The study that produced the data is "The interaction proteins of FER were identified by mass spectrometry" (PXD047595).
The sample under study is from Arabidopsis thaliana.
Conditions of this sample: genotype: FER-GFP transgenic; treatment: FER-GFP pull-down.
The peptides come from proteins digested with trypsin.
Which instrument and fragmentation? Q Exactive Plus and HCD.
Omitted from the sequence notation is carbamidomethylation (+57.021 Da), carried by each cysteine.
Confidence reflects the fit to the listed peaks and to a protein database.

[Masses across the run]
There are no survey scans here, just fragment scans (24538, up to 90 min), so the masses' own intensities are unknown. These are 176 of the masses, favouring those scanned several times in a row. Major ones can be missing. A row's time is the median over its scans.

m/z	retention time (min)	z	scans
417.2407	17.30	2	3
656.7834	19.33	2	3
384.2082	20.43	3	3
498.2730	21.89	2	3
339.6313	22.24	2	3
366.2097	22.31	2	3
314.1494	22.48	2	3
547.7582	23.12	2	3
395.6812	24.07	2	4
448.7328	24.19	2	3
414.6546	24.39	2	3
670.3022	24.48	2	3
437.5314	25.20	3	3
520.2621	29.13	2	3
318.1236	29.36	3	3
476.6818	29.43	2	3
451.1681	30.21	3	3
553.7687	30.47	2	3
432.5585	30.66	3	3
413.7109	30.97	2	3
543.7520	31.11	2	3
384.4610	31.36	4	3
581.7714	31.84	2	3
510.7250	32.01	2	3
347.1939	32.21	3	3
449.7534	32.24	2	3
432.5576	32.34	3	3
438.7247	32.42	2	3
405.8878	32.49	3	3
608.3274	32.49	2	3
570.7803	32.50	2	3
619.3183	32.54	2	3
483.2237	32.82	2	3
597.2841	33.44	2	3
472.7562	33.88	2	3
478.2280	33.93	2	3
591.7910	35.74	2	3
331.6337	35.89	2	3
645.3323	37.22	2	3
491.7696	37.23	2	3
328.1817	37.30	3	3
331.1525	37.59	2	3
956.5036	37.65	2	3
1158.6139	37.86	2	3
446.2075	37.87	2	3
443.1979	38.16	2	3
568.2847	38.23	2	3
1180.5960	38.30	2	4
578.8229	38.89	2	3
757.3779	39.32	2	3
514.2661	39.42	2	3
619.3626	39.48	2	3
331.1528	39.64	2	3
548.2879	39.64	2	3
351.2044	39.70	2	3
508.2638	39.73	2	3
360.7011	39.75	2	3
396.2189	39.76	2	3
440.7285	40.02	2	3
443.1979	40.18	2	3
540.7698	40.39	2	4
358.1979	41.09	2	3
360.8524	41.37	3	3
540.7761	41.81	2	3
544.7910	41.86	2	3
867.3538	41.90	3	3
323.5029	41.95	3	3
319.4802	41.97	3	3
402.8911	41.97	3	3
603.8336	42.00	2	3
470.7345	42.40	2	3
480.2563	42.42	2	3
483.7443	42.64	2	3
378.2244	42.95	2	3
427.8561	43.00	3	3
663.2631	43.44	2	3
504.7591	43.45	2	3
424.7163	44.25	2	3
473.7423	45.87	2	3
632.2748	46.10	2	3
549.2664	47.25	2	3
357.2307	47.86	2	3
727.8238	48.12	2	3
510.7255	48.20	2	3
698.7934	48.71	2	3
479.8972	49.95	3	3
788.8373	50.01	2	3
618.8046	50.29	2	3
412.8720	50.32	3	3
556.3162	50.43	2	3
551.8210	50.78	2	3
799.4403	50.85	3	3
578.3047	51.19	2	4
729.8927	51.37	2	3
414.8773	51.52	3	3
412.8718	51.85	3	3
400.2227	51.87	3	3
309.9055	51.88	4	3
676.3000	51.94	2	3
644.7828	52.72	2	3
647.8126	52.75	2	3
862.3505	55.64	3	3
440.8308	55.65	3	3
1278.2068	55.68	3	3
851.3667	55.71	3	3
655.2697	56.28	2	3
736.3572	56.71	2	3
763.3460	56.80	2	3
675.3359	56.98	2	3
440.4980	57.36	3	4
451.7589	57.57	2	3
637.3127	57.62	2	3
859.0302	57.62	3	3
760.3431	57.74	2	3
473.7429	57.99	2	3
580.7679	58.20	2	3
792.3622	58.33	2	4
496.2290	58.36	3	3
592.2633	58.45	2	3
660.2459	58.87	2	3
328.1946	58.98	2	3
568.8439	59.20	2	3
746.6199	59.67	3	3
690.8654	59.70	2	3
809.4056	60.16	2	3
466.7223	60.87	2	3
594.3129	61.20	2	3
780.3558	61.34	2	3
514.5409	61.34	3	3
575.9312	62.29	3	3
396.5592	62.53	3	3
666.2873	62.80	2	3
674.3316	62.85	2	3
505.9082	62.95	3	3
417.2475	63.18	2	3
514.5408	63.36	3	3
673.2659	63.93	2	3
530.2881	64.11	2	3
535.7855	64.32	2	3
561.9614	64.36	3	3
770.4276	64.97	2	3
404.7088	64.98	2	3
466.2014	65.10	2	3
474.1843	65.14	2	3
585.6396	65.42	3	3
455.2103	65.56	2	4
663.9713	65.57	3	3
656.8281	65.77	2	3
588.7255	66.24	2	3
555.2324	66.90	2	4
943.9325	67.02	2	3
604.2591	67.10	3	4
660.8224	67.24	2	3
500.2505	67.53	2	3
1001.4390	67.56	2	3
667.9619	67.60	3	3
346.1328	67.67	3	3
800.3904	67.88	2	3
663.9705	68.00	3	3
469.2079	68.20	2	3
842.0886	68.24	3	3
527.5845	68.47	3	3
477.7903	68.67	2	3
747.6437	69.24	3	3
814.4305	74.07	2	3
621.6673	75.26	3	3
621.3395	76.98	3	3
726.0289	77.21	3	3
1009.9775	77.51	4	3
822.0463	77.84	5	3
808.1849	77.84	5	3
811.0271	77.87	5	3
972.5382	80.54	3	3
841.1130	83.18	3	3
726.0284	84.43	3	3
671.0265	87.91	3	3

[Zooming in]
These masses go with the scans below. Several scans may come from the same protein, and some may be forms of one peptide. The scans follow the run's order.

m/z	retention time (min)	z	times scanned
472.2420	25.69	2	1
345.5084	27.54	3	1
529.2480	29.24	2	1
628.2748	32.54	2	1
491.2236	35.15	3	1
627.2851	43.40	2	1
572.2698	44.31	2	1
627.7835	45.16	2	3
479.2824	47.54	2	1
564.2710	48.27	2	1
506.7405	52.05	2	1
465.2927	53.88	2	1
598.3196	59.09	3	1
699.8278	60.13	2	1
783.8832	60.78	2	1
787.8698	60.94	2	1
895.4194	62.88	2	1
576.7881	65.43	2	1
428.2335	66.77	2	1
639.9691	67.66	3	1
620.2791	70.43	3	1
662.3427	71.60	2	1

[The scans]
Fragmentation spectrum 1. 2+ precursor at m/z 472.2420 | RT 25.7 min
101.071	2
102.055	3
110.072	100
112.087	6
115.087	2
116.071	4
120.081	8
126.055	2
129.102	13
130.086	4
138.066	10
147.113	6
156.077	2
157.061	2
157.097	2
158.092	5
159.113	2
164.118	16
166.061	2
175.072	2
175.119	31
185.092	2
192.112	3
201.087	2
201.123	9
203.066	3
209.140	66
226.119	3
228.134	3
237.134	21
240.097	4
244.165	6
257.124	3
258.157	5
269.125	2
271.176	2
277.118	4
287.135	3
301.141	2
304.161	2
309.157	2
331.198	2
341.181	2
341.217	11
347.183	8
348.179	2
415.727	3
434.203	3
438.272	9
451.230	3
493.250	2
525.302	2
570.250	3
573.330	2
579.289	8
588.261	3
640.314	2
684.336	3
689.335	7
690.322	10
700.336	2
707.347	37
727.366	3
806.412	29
Best hit: HVQQFER
Estimated confidence: 99%
Matched peaks:
Q immonium 101.071
E immonium 102.055
H immonium 110.072
R-NH3 immonium 112.087
F immonium 120.081
y1-NH3 158.092
y1 175.119
a2 209.140
int. VQ 228.134
b2 237.134
int. QQ 257.124
int. FE 277.118
y2-NH3 287.135
y2 304.161
b3-H2O 347.183
y3-NH3 434.203
y3 451.230
b4 493.250
y4 579.289
b5 640.314
y5-H2O 689.335
y5-NH3 690.322
y5 707.347
y6 806.412

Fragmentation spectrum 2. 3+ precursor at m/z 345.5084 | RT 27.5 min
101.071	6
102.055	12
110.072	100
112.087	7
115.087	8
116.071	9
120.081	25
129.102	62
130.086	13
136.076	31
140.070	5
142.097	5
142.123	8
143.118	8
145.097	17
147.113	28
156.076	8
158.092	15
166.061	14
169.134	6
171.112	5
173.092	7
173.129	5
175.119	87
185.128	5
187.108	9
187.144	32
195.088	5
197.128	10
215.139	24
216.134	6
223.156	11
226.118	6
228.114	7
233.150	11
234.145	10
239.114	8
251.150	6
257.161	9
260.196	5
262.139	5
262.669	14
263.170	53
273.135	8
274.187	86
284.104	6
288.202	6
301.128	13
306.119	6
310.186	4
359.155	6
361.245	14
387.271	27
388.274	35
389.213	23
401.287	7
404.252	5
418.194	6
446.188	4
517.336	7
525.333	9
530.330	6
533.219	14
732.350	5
Best hit: SSKDDIDVR
Estimated confidence: 99%
Matched peaks:
R-NH3 immonium 112.087
y1-NH3 158.092
y1 175.119
y2-NH3 257.161
y2 274.187
int. KDD 359.155
y3 389.213
b4 418.194
int. SKDD 446.188
b5 533.219
y6 732.350

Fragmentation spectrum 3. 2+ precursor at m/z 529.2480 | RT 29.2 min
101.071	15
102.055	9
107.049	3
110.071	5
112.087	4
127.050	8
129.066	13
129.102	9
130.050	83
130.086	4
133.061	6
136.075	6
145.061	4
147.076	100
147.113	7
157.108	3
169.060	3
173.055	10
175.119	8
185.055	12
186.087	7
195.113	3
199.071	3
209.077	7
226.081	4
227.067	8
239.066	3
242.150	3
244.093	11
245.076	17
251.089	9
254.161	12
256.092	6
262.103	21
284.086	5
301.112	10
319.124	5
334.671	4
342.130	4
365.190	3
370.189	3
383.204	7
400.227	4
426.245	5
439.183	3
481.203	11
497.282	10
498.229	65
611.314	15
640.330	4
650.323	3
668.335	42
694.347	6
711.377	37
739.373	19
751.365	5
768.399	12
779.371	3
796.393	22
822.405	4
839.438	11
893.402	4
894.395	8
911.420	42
Best hit: RPEDIGAGDQ
Estimated confidence: 99%
Matched peaks:
Q immonium 101.071
E immonium 102.055
R-NH3 immonium 112.087
y1-H2O 129.066
y1-NH3 130.050
int. GD-CO 145.061
y1 147.076
int. GD 173.055
int. GAG 186.087
int. IGA 242.150
y2-H2O 244.093
y2-NH3 245.076
b2 254.161
y2 262.103
y3-H2O 301.112
y3 319.124
b6++ 334.671
int. PED 342.130
b3-H2O 365.190
b7++ 370.189
b3 383.204
b4-NH3 481.203
b4 498.229
b5 611.314
b6-H2O 650.323
b6 668.335
a7 711.377
b7 739.373
a8 768.399
b8-NH3 779.371
b8 796.393
b9-H2O 893.402
b9-NH3 894.395
b9 911.420

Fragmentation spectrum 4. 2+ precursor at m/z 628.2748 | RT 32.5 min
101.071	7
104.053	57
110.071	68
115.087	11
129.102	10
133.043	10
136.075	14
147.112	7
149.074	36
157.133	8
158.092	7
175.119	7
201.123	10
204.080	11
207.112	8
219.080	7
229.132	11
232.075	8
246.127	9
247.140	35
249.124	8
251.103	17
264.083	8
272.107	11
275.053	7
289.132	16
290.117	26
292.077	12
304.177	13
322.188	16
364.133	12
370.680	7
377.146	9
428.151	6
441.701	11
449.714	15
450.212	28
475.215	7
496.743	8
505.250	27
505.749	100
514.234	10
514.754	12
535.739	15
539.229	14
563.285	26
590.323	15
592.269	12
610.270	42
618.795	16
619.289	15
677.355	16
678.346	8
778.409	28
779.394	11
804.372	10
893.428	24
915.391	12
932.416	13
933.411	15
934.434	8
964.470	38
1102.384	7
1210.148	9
Best hit: MCADTSSGATVR
Estimated confidence: 95%
Matched peaks:
M immonium 104.053
C(cam) immonium 133.043
y1-NH3 158.092
y1 175.119
a2 264.083
b2 292.077
y6 590.323
y7 677.355
y8 778.409
y9 893.428
y10 964.470

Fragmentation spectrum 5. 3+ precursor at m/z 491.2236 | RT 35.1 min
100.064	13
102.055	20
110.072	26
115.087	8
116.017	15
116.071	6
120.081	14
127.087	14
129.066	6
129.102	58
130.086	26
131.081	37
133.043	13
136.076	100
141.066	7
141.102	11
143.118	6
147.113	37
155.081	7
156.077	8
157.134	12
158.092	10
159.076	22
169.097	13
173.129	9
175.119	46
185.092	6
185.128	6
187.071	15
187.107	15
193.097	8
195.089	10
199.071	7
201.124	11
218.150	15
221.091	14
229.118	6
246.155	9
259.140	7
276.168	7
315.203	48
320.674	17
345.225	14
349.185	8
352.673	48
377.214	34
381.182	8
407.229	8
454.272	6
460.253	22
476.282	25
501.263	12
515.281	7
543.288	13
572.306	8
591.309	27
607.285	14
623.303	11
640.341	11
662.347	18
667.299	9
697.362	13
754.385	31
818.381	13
Best hit: KYGEDGCADVTTR
Estimated confidence: 90%
Matched peaks:
E immonium 102.055
C(cam) immonium 133.043
Y immonium 136.076
y1-NH3 158.092
y1 175.119
y2-NH3 259.140
y2 276.168
b3 349.185
y3 377.214
y4 476.282
y5 591.309
y6 662.347

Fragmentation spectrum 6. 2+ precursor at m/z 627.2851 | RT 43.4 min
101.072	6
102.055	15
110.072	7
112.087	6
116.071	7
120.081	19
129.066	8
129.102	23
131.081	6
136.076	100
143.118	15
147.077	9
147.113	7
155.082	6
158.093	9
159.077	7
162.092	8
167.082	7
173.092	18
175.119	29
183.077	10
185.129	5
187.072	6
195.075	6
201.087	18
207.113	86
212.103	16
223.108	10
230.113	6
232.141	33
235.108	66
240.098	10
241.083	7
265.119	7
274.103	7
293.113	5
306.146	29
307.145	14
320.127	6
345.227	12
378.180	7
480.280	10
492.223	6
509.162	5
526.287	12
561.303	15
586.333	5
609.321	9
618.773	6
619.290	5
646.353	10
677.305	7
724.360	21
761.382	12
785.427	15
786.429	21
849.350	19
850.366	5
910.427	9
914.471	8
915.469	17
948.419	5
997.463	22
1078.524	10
Best hit: SFAVGDANNACK
Estimated confidence: 99%
Matched peaks:
F immonium 120.081
y1-H2O 129.102
y1 147.113
a2 207.113
b2 235.108
b3 306.146
y2 307.145
y3 378.180
y4 492.223
p-NH3++ 618.773
y6 677.305
y8 849.350
y9 948.419

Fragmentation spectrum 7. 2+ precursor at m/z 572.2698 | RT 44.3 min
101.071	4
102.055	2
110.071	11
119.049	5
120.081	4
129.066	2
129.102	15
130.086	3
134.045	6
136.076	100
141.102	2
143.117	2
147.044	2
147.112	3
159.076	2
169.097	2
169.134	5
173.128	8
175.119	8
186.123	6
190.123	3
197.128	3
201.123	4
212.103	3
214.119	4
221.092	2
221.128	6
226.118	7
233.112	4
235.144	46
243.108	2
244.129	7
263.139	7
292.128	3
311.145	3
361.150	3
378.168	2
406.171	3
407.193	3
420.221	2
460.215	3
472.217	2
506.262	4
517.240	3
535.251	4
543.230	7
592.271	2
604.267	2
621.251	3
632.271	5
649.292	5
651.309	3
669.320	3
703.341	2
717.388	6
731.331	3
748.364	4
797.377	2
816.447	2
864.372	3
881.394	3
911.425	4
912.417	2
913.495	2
Best hit: YVDKYGANVD
Estimated confidence: 99%
Matched peaks:
int. GA-CO 101.071
int. GA 129.066
y1 134.045
Y immonium 136.076
int. NV-CO 186.123
int. NV 214.119
int. YG 221.092
y2 233.112
a2 235.144
int. GAN 243.108
int. DK 244.129
b2 263.139
int. YGA 292.128
b3 378.168
int. YGAN 406.171
int. DKY 407.193
int. KYGA 420.221
b4 506.262
y6-NH3 621.251
b5-H2O 651.309
b5 669.320
y7-H2O 748.364
b7 797.377
y8-NH3 864.372
y8 881.394
b8 911.425

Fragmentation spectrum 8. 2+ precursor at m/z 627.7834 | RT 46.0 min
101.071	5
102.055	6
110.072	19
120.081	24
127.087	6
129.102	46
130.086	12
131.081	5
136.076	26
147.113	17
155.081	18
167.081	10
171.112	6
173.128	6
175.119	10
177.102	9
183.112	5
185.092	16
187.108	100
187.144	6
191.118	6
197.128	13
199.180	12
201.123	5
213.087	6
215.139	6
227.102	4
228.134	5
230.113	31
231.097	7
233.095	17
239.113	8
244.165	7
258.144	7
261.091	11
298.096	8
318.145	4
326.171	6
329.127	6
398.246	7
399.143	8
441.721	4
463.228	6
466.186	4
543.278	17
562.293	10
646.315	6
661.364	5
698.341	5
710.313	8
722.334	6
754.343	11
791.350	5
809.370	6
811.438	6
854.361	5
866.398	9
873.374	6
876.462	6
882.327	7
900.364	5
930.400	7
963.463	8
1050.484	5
Best hit: EMIQTHCPAPA
Estimated confidence: 45%
Matched peaks:
Q immonium 101.071
a1 102.055
H immonium 110.072
y2 187.108
a2 233.095
y3 258.144
b2 261.091
int. CPA 329.127
int. THC 399.143
int. HCPA 466.186
b6-H2O 722.334
b7 900.364

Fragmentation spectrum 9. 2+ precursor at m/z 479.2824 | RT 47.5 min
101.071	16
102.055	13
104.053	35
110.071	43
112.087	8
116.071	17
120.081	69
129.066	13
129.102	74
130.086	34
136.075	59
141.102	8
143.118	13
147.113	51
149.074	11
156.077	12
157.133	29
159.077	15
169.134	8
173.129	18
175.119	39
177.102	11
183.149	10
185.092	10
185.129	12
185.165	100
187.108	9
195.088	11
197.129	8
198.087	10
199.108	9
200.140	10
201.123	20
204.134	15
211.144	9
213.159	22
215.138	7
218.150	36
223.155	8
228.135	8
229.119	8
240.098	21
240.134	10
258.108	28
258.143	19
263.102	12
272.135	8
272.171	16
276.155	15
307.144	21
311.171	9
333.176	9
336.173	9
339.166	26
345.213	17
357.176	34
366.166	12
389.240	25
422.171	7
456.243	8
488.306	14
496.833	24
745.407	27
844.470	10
Best hit: LVEQVIEK
Estimated confidence: 99%
Matched peaks:
Q immonium 101.071
E immonium 102.055
y1-H2O 129.102
y1-NH3 130.086
y1 147.113
a2 185.165
b2 213.159
y2-H2O 258.143
y2 276.155
int. VEQ-H2O 339.166
int. VEQ 357.176
y3 389.240
int. VEQV 456.243
y4 488.306
y6 745.407
y7 844.470

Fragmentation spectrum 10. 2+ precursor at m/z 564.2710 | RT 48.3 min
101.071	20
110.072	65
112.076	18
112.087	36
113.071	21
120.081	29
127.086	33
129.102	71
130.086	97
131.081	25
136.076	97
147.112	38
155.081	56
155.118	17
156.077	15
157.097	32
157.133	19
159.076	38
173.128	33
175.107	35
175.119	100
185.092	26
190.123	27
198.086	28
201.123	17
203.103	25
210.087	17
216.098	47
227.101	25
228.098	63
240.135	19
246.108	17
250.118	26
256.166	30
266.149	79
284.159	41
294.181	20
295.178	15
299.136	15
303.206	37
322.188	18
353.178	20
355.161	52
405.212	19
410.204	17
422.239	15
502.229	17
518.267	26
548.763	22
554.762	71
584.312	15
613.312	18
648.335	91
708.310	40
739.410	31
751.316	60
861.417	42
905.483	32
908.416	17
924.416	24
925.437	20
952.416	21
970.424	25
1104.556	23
Best hit: TTNYPEQFK
Estimated confidence: 99%
Matched peaks:
Q immonium 101.071
F immonium 120.081
y1-H2O 129.102
y1-NH3 130.086
Y immonium 136.076
y1 147.112
a2 175.107
b2-H2O 185.092
b2 203.103
y2 294.181
b3-H2O 299.136
int. PEQ 355.161
y3-NH3 405.212
y3 422.239
int. PEQF 502.229
y5 648.335
y7-NH3 908.416
y7 925.437

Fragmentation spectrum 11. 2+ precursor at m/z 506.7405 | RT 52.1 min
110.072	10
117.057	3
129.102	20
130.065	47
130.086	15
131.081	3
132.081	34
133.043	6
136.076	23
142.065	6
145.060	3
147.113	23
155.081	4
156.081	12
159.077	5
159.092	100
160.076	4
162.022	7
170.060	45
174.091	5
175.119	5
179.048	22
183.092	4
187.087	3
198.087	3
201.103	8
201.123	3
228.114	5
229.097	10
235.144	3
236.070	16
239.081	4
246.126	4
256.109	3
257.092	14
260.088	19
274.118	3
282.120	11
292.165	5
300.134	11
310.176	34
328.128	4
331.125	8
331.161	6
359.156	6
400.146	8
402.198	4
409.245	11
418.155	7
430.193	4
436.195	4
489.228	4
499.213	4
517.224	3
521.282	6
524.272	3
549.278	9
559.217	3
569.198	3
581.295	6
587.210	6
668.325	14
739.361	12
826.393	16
Best hit: WSASGDVYK
Estimated confidence: 99%
Matched peaks:
y1-H2O 129.102
y1-NH3 130.086
Y immonium 136.076
y1 147.113
W immonium 159.092
a2 246.126
b2-H2O 256.109
int. SGD 260.088
b2 274.118
y2-H2O 292.165
y2 310.176
int. ASGD 331.125
int. SGDV 359.156
y3 409.245
y4 524.272
y5 581.295
y6 668.325
y7 739.361
y8 826.393

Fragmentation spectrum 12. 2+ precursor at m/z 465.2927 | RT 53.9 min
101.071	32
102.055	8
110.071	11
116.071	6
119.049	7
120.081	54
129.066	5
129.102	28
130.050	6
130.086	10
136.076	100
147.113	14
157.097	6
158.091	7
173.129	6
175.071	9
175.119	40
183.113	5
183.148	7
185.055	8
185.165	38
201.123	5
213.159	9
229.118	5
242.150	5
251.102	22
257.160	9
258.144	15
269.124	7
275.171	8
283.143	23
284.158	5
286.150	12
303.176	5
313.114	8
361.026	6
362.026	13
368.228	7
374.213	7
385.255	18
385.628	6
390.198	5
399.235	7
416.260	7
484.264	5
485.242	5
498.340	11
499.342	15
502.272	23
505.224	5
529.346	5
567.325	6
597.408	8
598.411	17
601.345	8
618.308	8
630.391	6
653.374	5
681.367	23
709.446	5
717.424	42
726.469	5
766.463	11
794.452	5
Best hit: LVSTIIQR
Estimated confidence: 99%
Matched peaks:
Q immonium 101.071
y1-NH3 158.091
y1 175.119
a2 185.165
b2 213.159
y2-NH3 286.150
y2 303.176
y3-NH3 399.235
y3 416.260
y4 529.346
y5 630.391
y6 717.424

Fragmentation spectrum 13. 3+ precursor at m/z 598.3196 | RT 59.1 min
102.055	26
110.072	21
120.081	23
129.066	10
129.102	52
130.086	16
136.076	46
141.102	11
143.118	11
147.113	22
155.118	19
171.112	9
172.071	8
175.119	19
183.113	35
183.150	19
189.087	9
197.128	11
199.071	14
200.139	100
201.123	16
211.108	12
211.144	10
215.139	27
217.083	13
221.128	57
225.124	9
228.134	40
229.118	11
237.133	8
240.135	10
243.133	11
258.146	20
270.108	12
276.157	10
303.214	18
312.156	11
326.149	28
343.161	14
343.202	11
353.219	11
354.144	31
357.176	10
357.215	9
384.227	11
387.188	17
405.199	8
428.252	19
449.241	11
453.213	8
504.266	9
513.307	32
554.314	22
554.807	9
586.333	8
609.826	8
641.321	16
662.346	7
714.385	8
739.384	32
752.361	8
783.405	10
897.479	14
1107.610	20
Best hit: NLELSEPIKQHVEEK
Estimated confidence: 99%
Matched peaks:
E immonium 102.055
H immonium 110.072
y1-H2O 129.102
y1-NH3 130.086
y1 147.113
a2 200.139
b2-NH3 211.108
b2 228.134
y2-H2O 258.146
y2 276.157
y5-H2O++ 312.156
b3 357.176
y3-H2O 387.188
y3 405.199
y7++ 449.241
y4 504.266
y9++ 554.314
y10-H2O++ 609.826
y5 641.321
y11++ 662.346
y6-NH3 752.361
y13++ 783.405
y7 897.479
y9 1107.610

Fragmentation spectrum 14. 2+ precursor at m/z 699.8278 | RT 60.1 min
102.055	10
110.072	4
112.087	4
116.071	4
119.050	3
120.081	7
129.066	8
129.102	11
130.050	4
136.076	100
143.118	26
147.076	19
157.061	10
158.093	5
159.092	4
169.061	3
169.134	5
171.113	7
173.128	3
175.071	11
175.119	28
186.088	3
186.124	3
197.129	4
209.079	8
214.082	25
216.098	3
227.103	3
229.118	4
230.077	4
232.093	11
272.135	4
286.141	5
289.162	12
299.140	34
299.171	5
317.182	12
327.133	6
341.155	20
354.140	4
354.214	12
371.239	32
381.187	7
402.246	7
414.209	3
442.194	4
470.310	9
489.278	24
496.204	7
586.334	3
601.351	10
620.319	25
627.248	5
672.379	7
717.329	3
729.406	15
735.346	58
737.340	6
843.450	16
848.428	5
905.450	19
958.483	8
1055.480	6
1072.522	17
Best hit: YYNDNGAMVPVR
Estimated confidence: 99%
Matched peaks:
R-NH3 immonium 112.087
int. GA 129.066
Y immonium 136.076
y1-NH3 158.093
int. VP-CO 169.134
y1 175.119
int. VP 197.129
int. ND 230.077
a2 299.140
b2 327.133
y3-NH3 354.214
y3 371.239
y4 470.310
y5 601.351
y6 672.379
y7 729.406
y8 843.450
y9 958.483
y10-NH3 1055.480
y10 1072.522

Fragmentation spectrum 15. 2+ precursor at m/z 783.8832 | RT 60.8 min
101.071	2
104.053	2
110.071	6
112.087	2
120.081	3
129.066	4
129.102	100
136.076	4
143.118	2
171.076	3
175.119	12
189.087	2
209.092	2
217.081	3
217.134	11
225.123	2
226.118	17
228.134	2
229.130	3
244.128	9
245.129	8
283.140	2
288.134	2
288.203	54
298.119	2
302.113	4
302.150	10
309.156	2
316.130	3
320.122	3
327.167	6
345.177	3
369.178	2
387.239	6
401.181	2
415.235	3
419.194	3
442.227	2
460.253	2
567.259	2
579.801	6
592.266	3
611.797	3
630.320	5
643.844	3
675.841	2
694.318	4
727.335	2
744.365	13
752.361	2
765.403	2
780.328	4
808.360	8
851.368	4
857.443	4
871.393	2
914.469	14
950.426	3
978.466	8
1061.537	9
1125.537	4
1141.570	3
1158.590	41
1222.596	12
Best hit: TDKPFGINGSM[Oxidation]DLR
Estimated confidence: 99%
Matched peaks:
M immonium 104.053
R-NH3 immonium 112.087
F immonium 120.081
y1 175.119
a2 189.087
b2 217.081
y2 288.203
int. PFG 302.150
b3-H2O 327.167
b3 345.177
int. PFGI 415.235
b4 442.227
y11-CH4SO++ 579.801
y11++ 611.797
y6-CH4SO 630.320
y12-CH4SO++ 643.844
y12++ 675.841
y6 694.318
y7-CH4SO 744.365
y7 808.360
y8-CH4SO 857.443
y9-CH4SO 914.469
y9 978.466
y10-CH4SO 1061.537
y10 1125.537
y11-CH4SO 1158.590
y11 1222.596

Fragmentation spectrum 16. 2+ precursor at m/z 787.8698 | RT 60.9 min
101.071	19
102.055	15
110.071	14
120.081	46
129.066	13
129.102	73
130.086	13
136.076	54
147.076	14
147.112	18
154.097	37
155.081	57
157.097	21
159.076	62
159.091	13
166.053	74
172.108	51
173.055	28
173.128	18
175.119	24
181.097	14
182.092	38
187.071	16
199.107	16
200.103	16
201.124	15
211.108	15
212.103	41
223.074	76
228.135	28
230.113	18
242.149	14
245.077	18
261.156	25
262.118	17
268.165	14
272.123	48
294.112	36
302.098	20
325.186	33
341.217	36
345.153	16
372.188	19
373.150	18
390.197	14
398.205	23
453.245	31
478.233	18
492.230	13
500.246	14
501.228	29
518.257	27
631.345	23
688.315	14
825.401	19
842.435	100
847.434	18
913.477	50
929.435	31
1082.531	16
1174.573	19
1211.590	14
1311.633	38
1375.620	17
Best hit: VGDEGGFAPNIQENK
Estimated confidence: 90%
Matched peaks:
Q immonium 101.071
E immonium 102.055
F immonium 120.081
a2 129.102
y1-NH3 130.086
y1 147.112
b2 157.097
y2 261.156
int. GGF 262.118
b3 272.123
int. GDE 302.098
int. PNI 325.186
y3-H2O 372.188
y3 390.197
int. PNIQ 453.245
y4-H2O 500.246
y4-NH3 501.228
y4 518.257
y5 631.345
y7 842.435
y8 913.477
y11 1174.573

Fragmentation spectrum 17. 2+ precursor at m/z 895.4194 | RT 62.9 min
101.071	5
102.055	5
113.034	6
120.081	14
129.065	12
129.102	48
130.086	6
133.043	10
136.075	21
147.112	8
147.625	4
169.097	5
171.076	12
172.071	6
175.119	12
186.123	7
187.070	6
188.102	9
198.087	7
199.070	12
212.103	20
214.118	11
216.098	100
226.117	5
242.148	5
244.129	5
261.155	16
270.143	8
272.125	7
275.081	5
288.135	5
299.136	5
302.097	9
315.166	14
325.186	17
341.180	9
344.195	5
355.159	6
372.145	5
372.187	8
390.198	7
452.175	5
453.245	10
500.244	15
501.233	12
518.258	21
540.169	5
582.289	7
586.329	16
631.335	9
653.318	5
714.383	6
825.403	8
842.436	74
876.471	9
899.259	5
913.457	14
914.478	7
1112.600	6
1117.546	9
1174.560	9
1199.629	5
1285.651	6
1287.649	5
Against scan 16, the neutral mass is about 215.10 Da heavier. Shared peaks include that scan's y1, y2, y3, y4, y5 and y7. Moved by the same mass: that scan's b2 to 372.187 (b4 here).
Best hit: TNVGDEGGFAPNIQENK
Estimated confidence: 99%
Matched peaks:
Q immonium 101.071
E immonium 102.055
F immonium 120.081
y1-H2O 129.102
y1-NH3 130.086
y1 147.112
int. AP 169.097
int. NV-CO 186.123
int. EG 187.070
a2 188.102
b2-H2O 198.087
b2-NH3 199.070
int. PN 212.103
int. NV 214.118
b2 216.098
int. IQ 242.148
y2-NH3 244.129
y2 261.155
int. VGD 272.125
int. GDE 302.097
b3 315.166
int. PNI 325.186
a4 344.195
b4-NH3 355.159
b4 372.187
y3 390.198
int. PNIQ 453.245
y4-H2O 500.244
y4-NH3 501.233
y4 518.258
int. PNIQE 582.289
y5 631.335
y7-NH3 825.403
y7 842.436

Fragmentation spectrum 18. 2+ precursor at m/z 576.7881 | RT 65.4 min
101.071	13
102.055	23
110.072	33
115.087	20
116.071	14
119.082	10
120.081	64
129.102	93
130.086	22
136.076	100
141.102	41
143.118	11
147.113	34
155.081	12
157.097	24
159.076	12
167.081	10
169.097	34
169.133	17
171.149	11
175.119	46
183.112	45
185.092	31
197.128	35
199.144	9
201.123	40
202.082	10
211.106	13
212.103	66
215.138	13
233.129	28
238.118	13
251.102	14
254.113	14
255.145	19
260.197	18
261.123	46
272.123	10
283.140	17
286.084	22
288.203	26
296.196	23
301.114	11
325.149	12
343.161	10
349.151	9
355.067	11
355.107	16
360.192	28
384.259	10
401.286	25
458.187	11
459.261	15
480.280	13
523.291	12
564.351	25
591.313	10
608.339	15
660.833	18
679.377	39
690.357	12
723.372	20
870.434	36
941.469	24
Best hit: GGPAFDQGYLK
Estimated confidence: 99%
Matched peaks:
Q immonium 101.071
F immonium 120.081
y1-H2O 129.102
y1-NH3 130.086
Y immonium 136.076
y1 147.113
b3 212.103
a4 255.145
y2 260.197
b4 283.140
int. DQG 301.114
int. QGY 349.151
y4 480.280
y5-NH3 591.313
y5 608.339
y6 723.372
y7 870.434
y8 941.469

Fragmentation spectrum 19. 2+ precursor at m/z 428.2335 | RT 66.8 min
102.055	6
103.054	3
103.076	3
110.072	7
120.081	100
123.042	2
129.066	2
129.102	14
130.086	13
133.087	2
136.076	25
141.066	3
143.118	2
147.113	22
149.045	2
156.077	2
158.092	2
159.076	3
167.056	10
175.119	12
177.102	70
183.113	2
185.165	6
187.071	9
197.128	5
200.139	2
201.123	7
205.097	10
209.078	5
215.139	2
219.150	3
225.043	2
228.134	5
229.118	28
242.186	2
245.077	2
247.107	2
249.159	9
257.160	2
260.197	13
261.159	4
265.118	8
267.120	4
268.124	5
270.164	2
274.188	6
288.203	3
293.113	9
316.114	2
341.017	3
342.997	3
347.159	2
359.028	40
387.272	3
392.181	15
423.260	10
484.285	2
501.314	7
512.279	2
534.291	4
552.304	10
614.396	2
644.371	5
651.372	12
Best hit: GFVEYIK
Estimated confidence: 99%
Matched peaks:
E immonium 102.055
F immonium 120.081
y1-H2O 129.102
y1-NH3 130.086
Y immonium 136.076
y1 147.113
a2 177.102
int. VE-CO 201.123
b2 205.097
int. VE 229.118
y2-H2O 242.186
y2 260.197
int. EY-CO 265.118
int. EY 293.113
int. VEY 392.181
y3 423.260
y4-H2O 534.291
y4 552.304
y5 651.372

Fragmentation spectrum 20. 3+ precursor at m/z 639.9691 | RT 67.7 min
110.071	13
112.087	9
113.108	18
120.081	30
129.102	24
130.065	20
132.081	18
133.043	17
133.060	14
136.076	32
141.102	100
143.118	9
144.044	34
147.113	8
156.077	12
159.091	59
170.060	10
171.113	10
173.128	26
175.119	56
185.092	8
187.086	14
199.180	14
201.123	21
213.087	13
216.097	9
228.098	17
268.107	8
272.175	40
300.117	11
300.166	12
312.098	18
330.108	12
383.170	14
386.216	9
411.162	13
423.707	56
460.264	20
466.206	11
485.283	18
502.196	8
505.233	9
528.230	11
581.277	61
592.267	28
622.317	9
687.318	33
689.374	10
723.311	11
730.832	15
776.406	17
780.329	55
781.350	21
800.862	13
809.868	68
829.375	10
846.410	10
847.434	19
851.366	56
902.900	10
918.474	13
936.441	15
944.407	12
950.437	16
Best hit: IWGTSPDSIDAAEDRER
Estimated confidence: 99%
Matched peaks:
R-NH3 immonium 112.087
W immonium 159.091
y1 175.119
a2 272.175
int. SPD 300.117
b2 300.166
y7++ 423.707
y3 460.264
int. PDSID 528.230
y10++ 581.277
y12++ 687.318
y13++ 730.832
y14++ 781.350
y15-H2O++ 800.862
y15++ 809.868
y7-NH3 829.375
y7 846.410
y16++ 902.900
y8-NH3 944.407

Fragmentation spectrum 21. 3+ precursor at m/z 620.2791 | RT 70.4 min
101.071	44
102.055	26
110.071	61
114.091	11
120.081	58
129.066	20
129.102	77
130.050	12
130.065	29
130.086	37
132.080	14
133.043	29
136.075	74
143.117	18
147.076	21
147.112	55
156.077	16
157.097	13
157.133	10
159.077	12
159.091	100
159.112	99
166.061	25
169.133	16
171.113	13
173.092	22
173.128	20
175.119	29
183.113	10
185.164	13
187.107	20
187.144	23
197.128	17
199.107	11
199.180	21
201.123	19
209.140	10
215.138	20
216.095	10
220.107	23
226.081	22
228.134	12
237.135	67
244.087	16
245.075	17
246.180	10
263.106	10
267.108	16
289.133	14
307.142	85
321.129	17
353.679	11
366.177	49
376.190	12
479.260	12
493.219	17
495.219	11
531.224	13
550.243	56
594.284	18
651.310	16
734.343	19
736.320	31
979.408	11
Best hit: VHELDGTQNEWGWCK
Estimated confidence: 99%
Matched peaks:
Q immonium 101.071
E immonium 102.055
H immonium 110.071
y1-H2O 129.102
y1-NH3 130.086
C(cam) immonium 133.043
y1 147.112
W immonium 159.091
a2 209.140
b2 237.135
y4-NH3++ 267.108
y2-H2O 289.133
y2 307.142
b3 366.177
b4 479.260
y3 493.219
int. HELD 495.219
y4 550.243
b5 594.284
b6 651.310
b7-H2O 734.343
y5 736.320
y7 979.408

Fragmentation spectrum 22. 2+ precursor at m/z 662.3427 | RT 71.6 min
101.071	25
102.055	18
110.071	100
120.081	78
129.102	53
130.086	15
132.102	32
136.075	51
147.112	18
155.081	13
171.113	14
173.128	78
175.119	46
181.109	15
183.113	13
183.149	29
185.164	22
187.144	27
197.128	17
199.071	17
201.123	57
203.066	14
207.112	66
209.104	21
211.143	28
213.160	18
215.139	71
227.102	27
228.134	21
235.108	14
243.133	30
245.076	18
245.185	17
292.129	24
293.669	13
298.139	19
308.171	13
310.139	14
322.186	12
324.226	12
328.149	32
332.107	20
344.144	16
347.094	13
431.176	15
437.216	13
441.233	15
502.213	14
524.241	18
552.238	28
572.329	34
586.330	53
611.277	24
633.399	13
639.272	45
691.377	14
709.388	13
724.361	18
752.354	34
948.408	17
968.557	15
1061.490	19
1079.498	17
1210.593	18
Best hit: ISDEVAHPETLL
Estimated confidence: 99%
Matched peaks:
E immonium 102.055
H immonium 110.071
y1 132.102
a2 173.128
b2-H2O 183.113
b2 201.123
y2 245.185
b3-H2O 298.139
int. VAH 308.171
int. PET-H2O 310.139
int. PET 328.149
int. SDE 332.107
int. DEV 344.144
int. SDEV 431.176
int. EVAH 437.216
int. PETL 441.233
y5 572.329
y6-H2O 691.377
y6 709.388
a7 724.361
b7 752.354
b10-H2O 1061.490
b10 1079.498
y11 1210.593

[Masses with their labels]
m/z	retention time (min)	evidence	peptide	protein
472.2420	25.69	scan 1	HVQQFER	AMT2
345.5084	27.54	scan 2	SSKDDIDVR	NIR1
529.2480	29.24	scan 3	RPEDIGAGDQ	SAM2
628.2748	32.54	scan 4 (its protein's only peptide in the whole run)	MCADTSSGATVR	CCR4-NOT transcription complex subunit 11 (A0A654G253) (rests on one peptide)
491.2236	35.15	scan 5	KYGEDGCADVTTR	NIR1
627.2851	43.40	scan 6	SFAVGDANNACK	DGR2
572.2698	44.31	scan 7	YVDKYGANVD	PSBR
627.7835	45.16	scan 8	EMIQTHCPAPA (only a guess)	CBR1, if the peptide is right
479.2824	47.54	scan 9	LVEQVIEK	CARB
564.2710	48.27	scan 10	TTNYPEQFK	CBR1
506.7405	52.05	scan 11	WSASGDVYK	PSBR
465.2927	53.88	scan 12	LVSTIIQR	Similarity to ribosomal protein 30S subunit (Q9FLV3)
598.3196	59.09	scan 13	NLELSEPIKQHVEEK	Similarity to ribosomal protein 30S subunit (Q9FLV3)
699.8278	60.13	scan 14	YYNDNGAMVPVR	SAM2
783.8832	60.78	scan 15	TDKPFGINGSM[Oxidation]DLR	PSBR
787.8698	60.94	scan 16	VGDEGGFAPNIQENK	ENO2
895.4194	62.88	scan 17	TNVGDEGGFAPNIQENK	ENO2
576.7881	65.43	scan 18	GGPAFDQGYLK	AMT2
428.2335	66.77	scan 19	GFVEYIK	DGR2 (or a close relative)
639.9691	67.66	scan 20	IWGTSPDSIDAAEDRER	CARB
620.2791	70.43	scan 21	VHELDGTQNEWGWCK	ENO2
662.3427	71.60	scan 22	ISDEVAHPETLL	MLP34

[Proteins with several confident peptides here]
- Scans 1 and 18: 2 peptides of Ammonium transporter 2 (AMT2, Q9M6N7). These scans cover residues 90-100 and 449-455 of its 475 residues.
- Scans 2 and 5: 2 peptides of Ferredoxin--nitrite reductase, chloroplastic (NIR1, Q39161). These scans cover residues 104-112 and 154-166 of its 586 residues.
- Scans 3 and 14: 2 peptides of S-adenosylmethionine synthase 2 (SAM2, P17562). These scans cover residues 114-123 and 176-187 of its 393 residues.
- Scans 6 and 19: 2 peptides of Protein DUF642 L-GALACTONO-1,4-LACTONE-RESPONSIVE GENE 2 (DGR2, Q94F20). These scans cover residues 63-69 and 283-294 of its 369 residues. 1 of the peptides could also come from a close relative.
- Scans 7, 11 and 15: 3 peptides of Photosystem II 10 kDa polypeptide, chloroplastic (PSBR, P27202). These scans cover residues 49-62, 80-89 and 100-108 of its 140 residues.
- Scans 9 and 20: 2 peptides of Carbamoyl phosphate synthase arginine-specific large chain, chloroplastic (CARB, Q42601). These scans cover residues 164-171 and 764-780 of its 1187 residues.
- Scans 12 and 13: 2 peptides of Similarity to ribosomal protein 30S subunit (Q9FLV3). These scans cover residues 147-161 and 223-230 of its 365 residues.
- Scans 16, 17 and 21: 3 peptides of Bifunctional enolase 2/transcriptional activator (ENO2, P25696). These scans cover residues 94-108 and 210-226 of its 444 residues.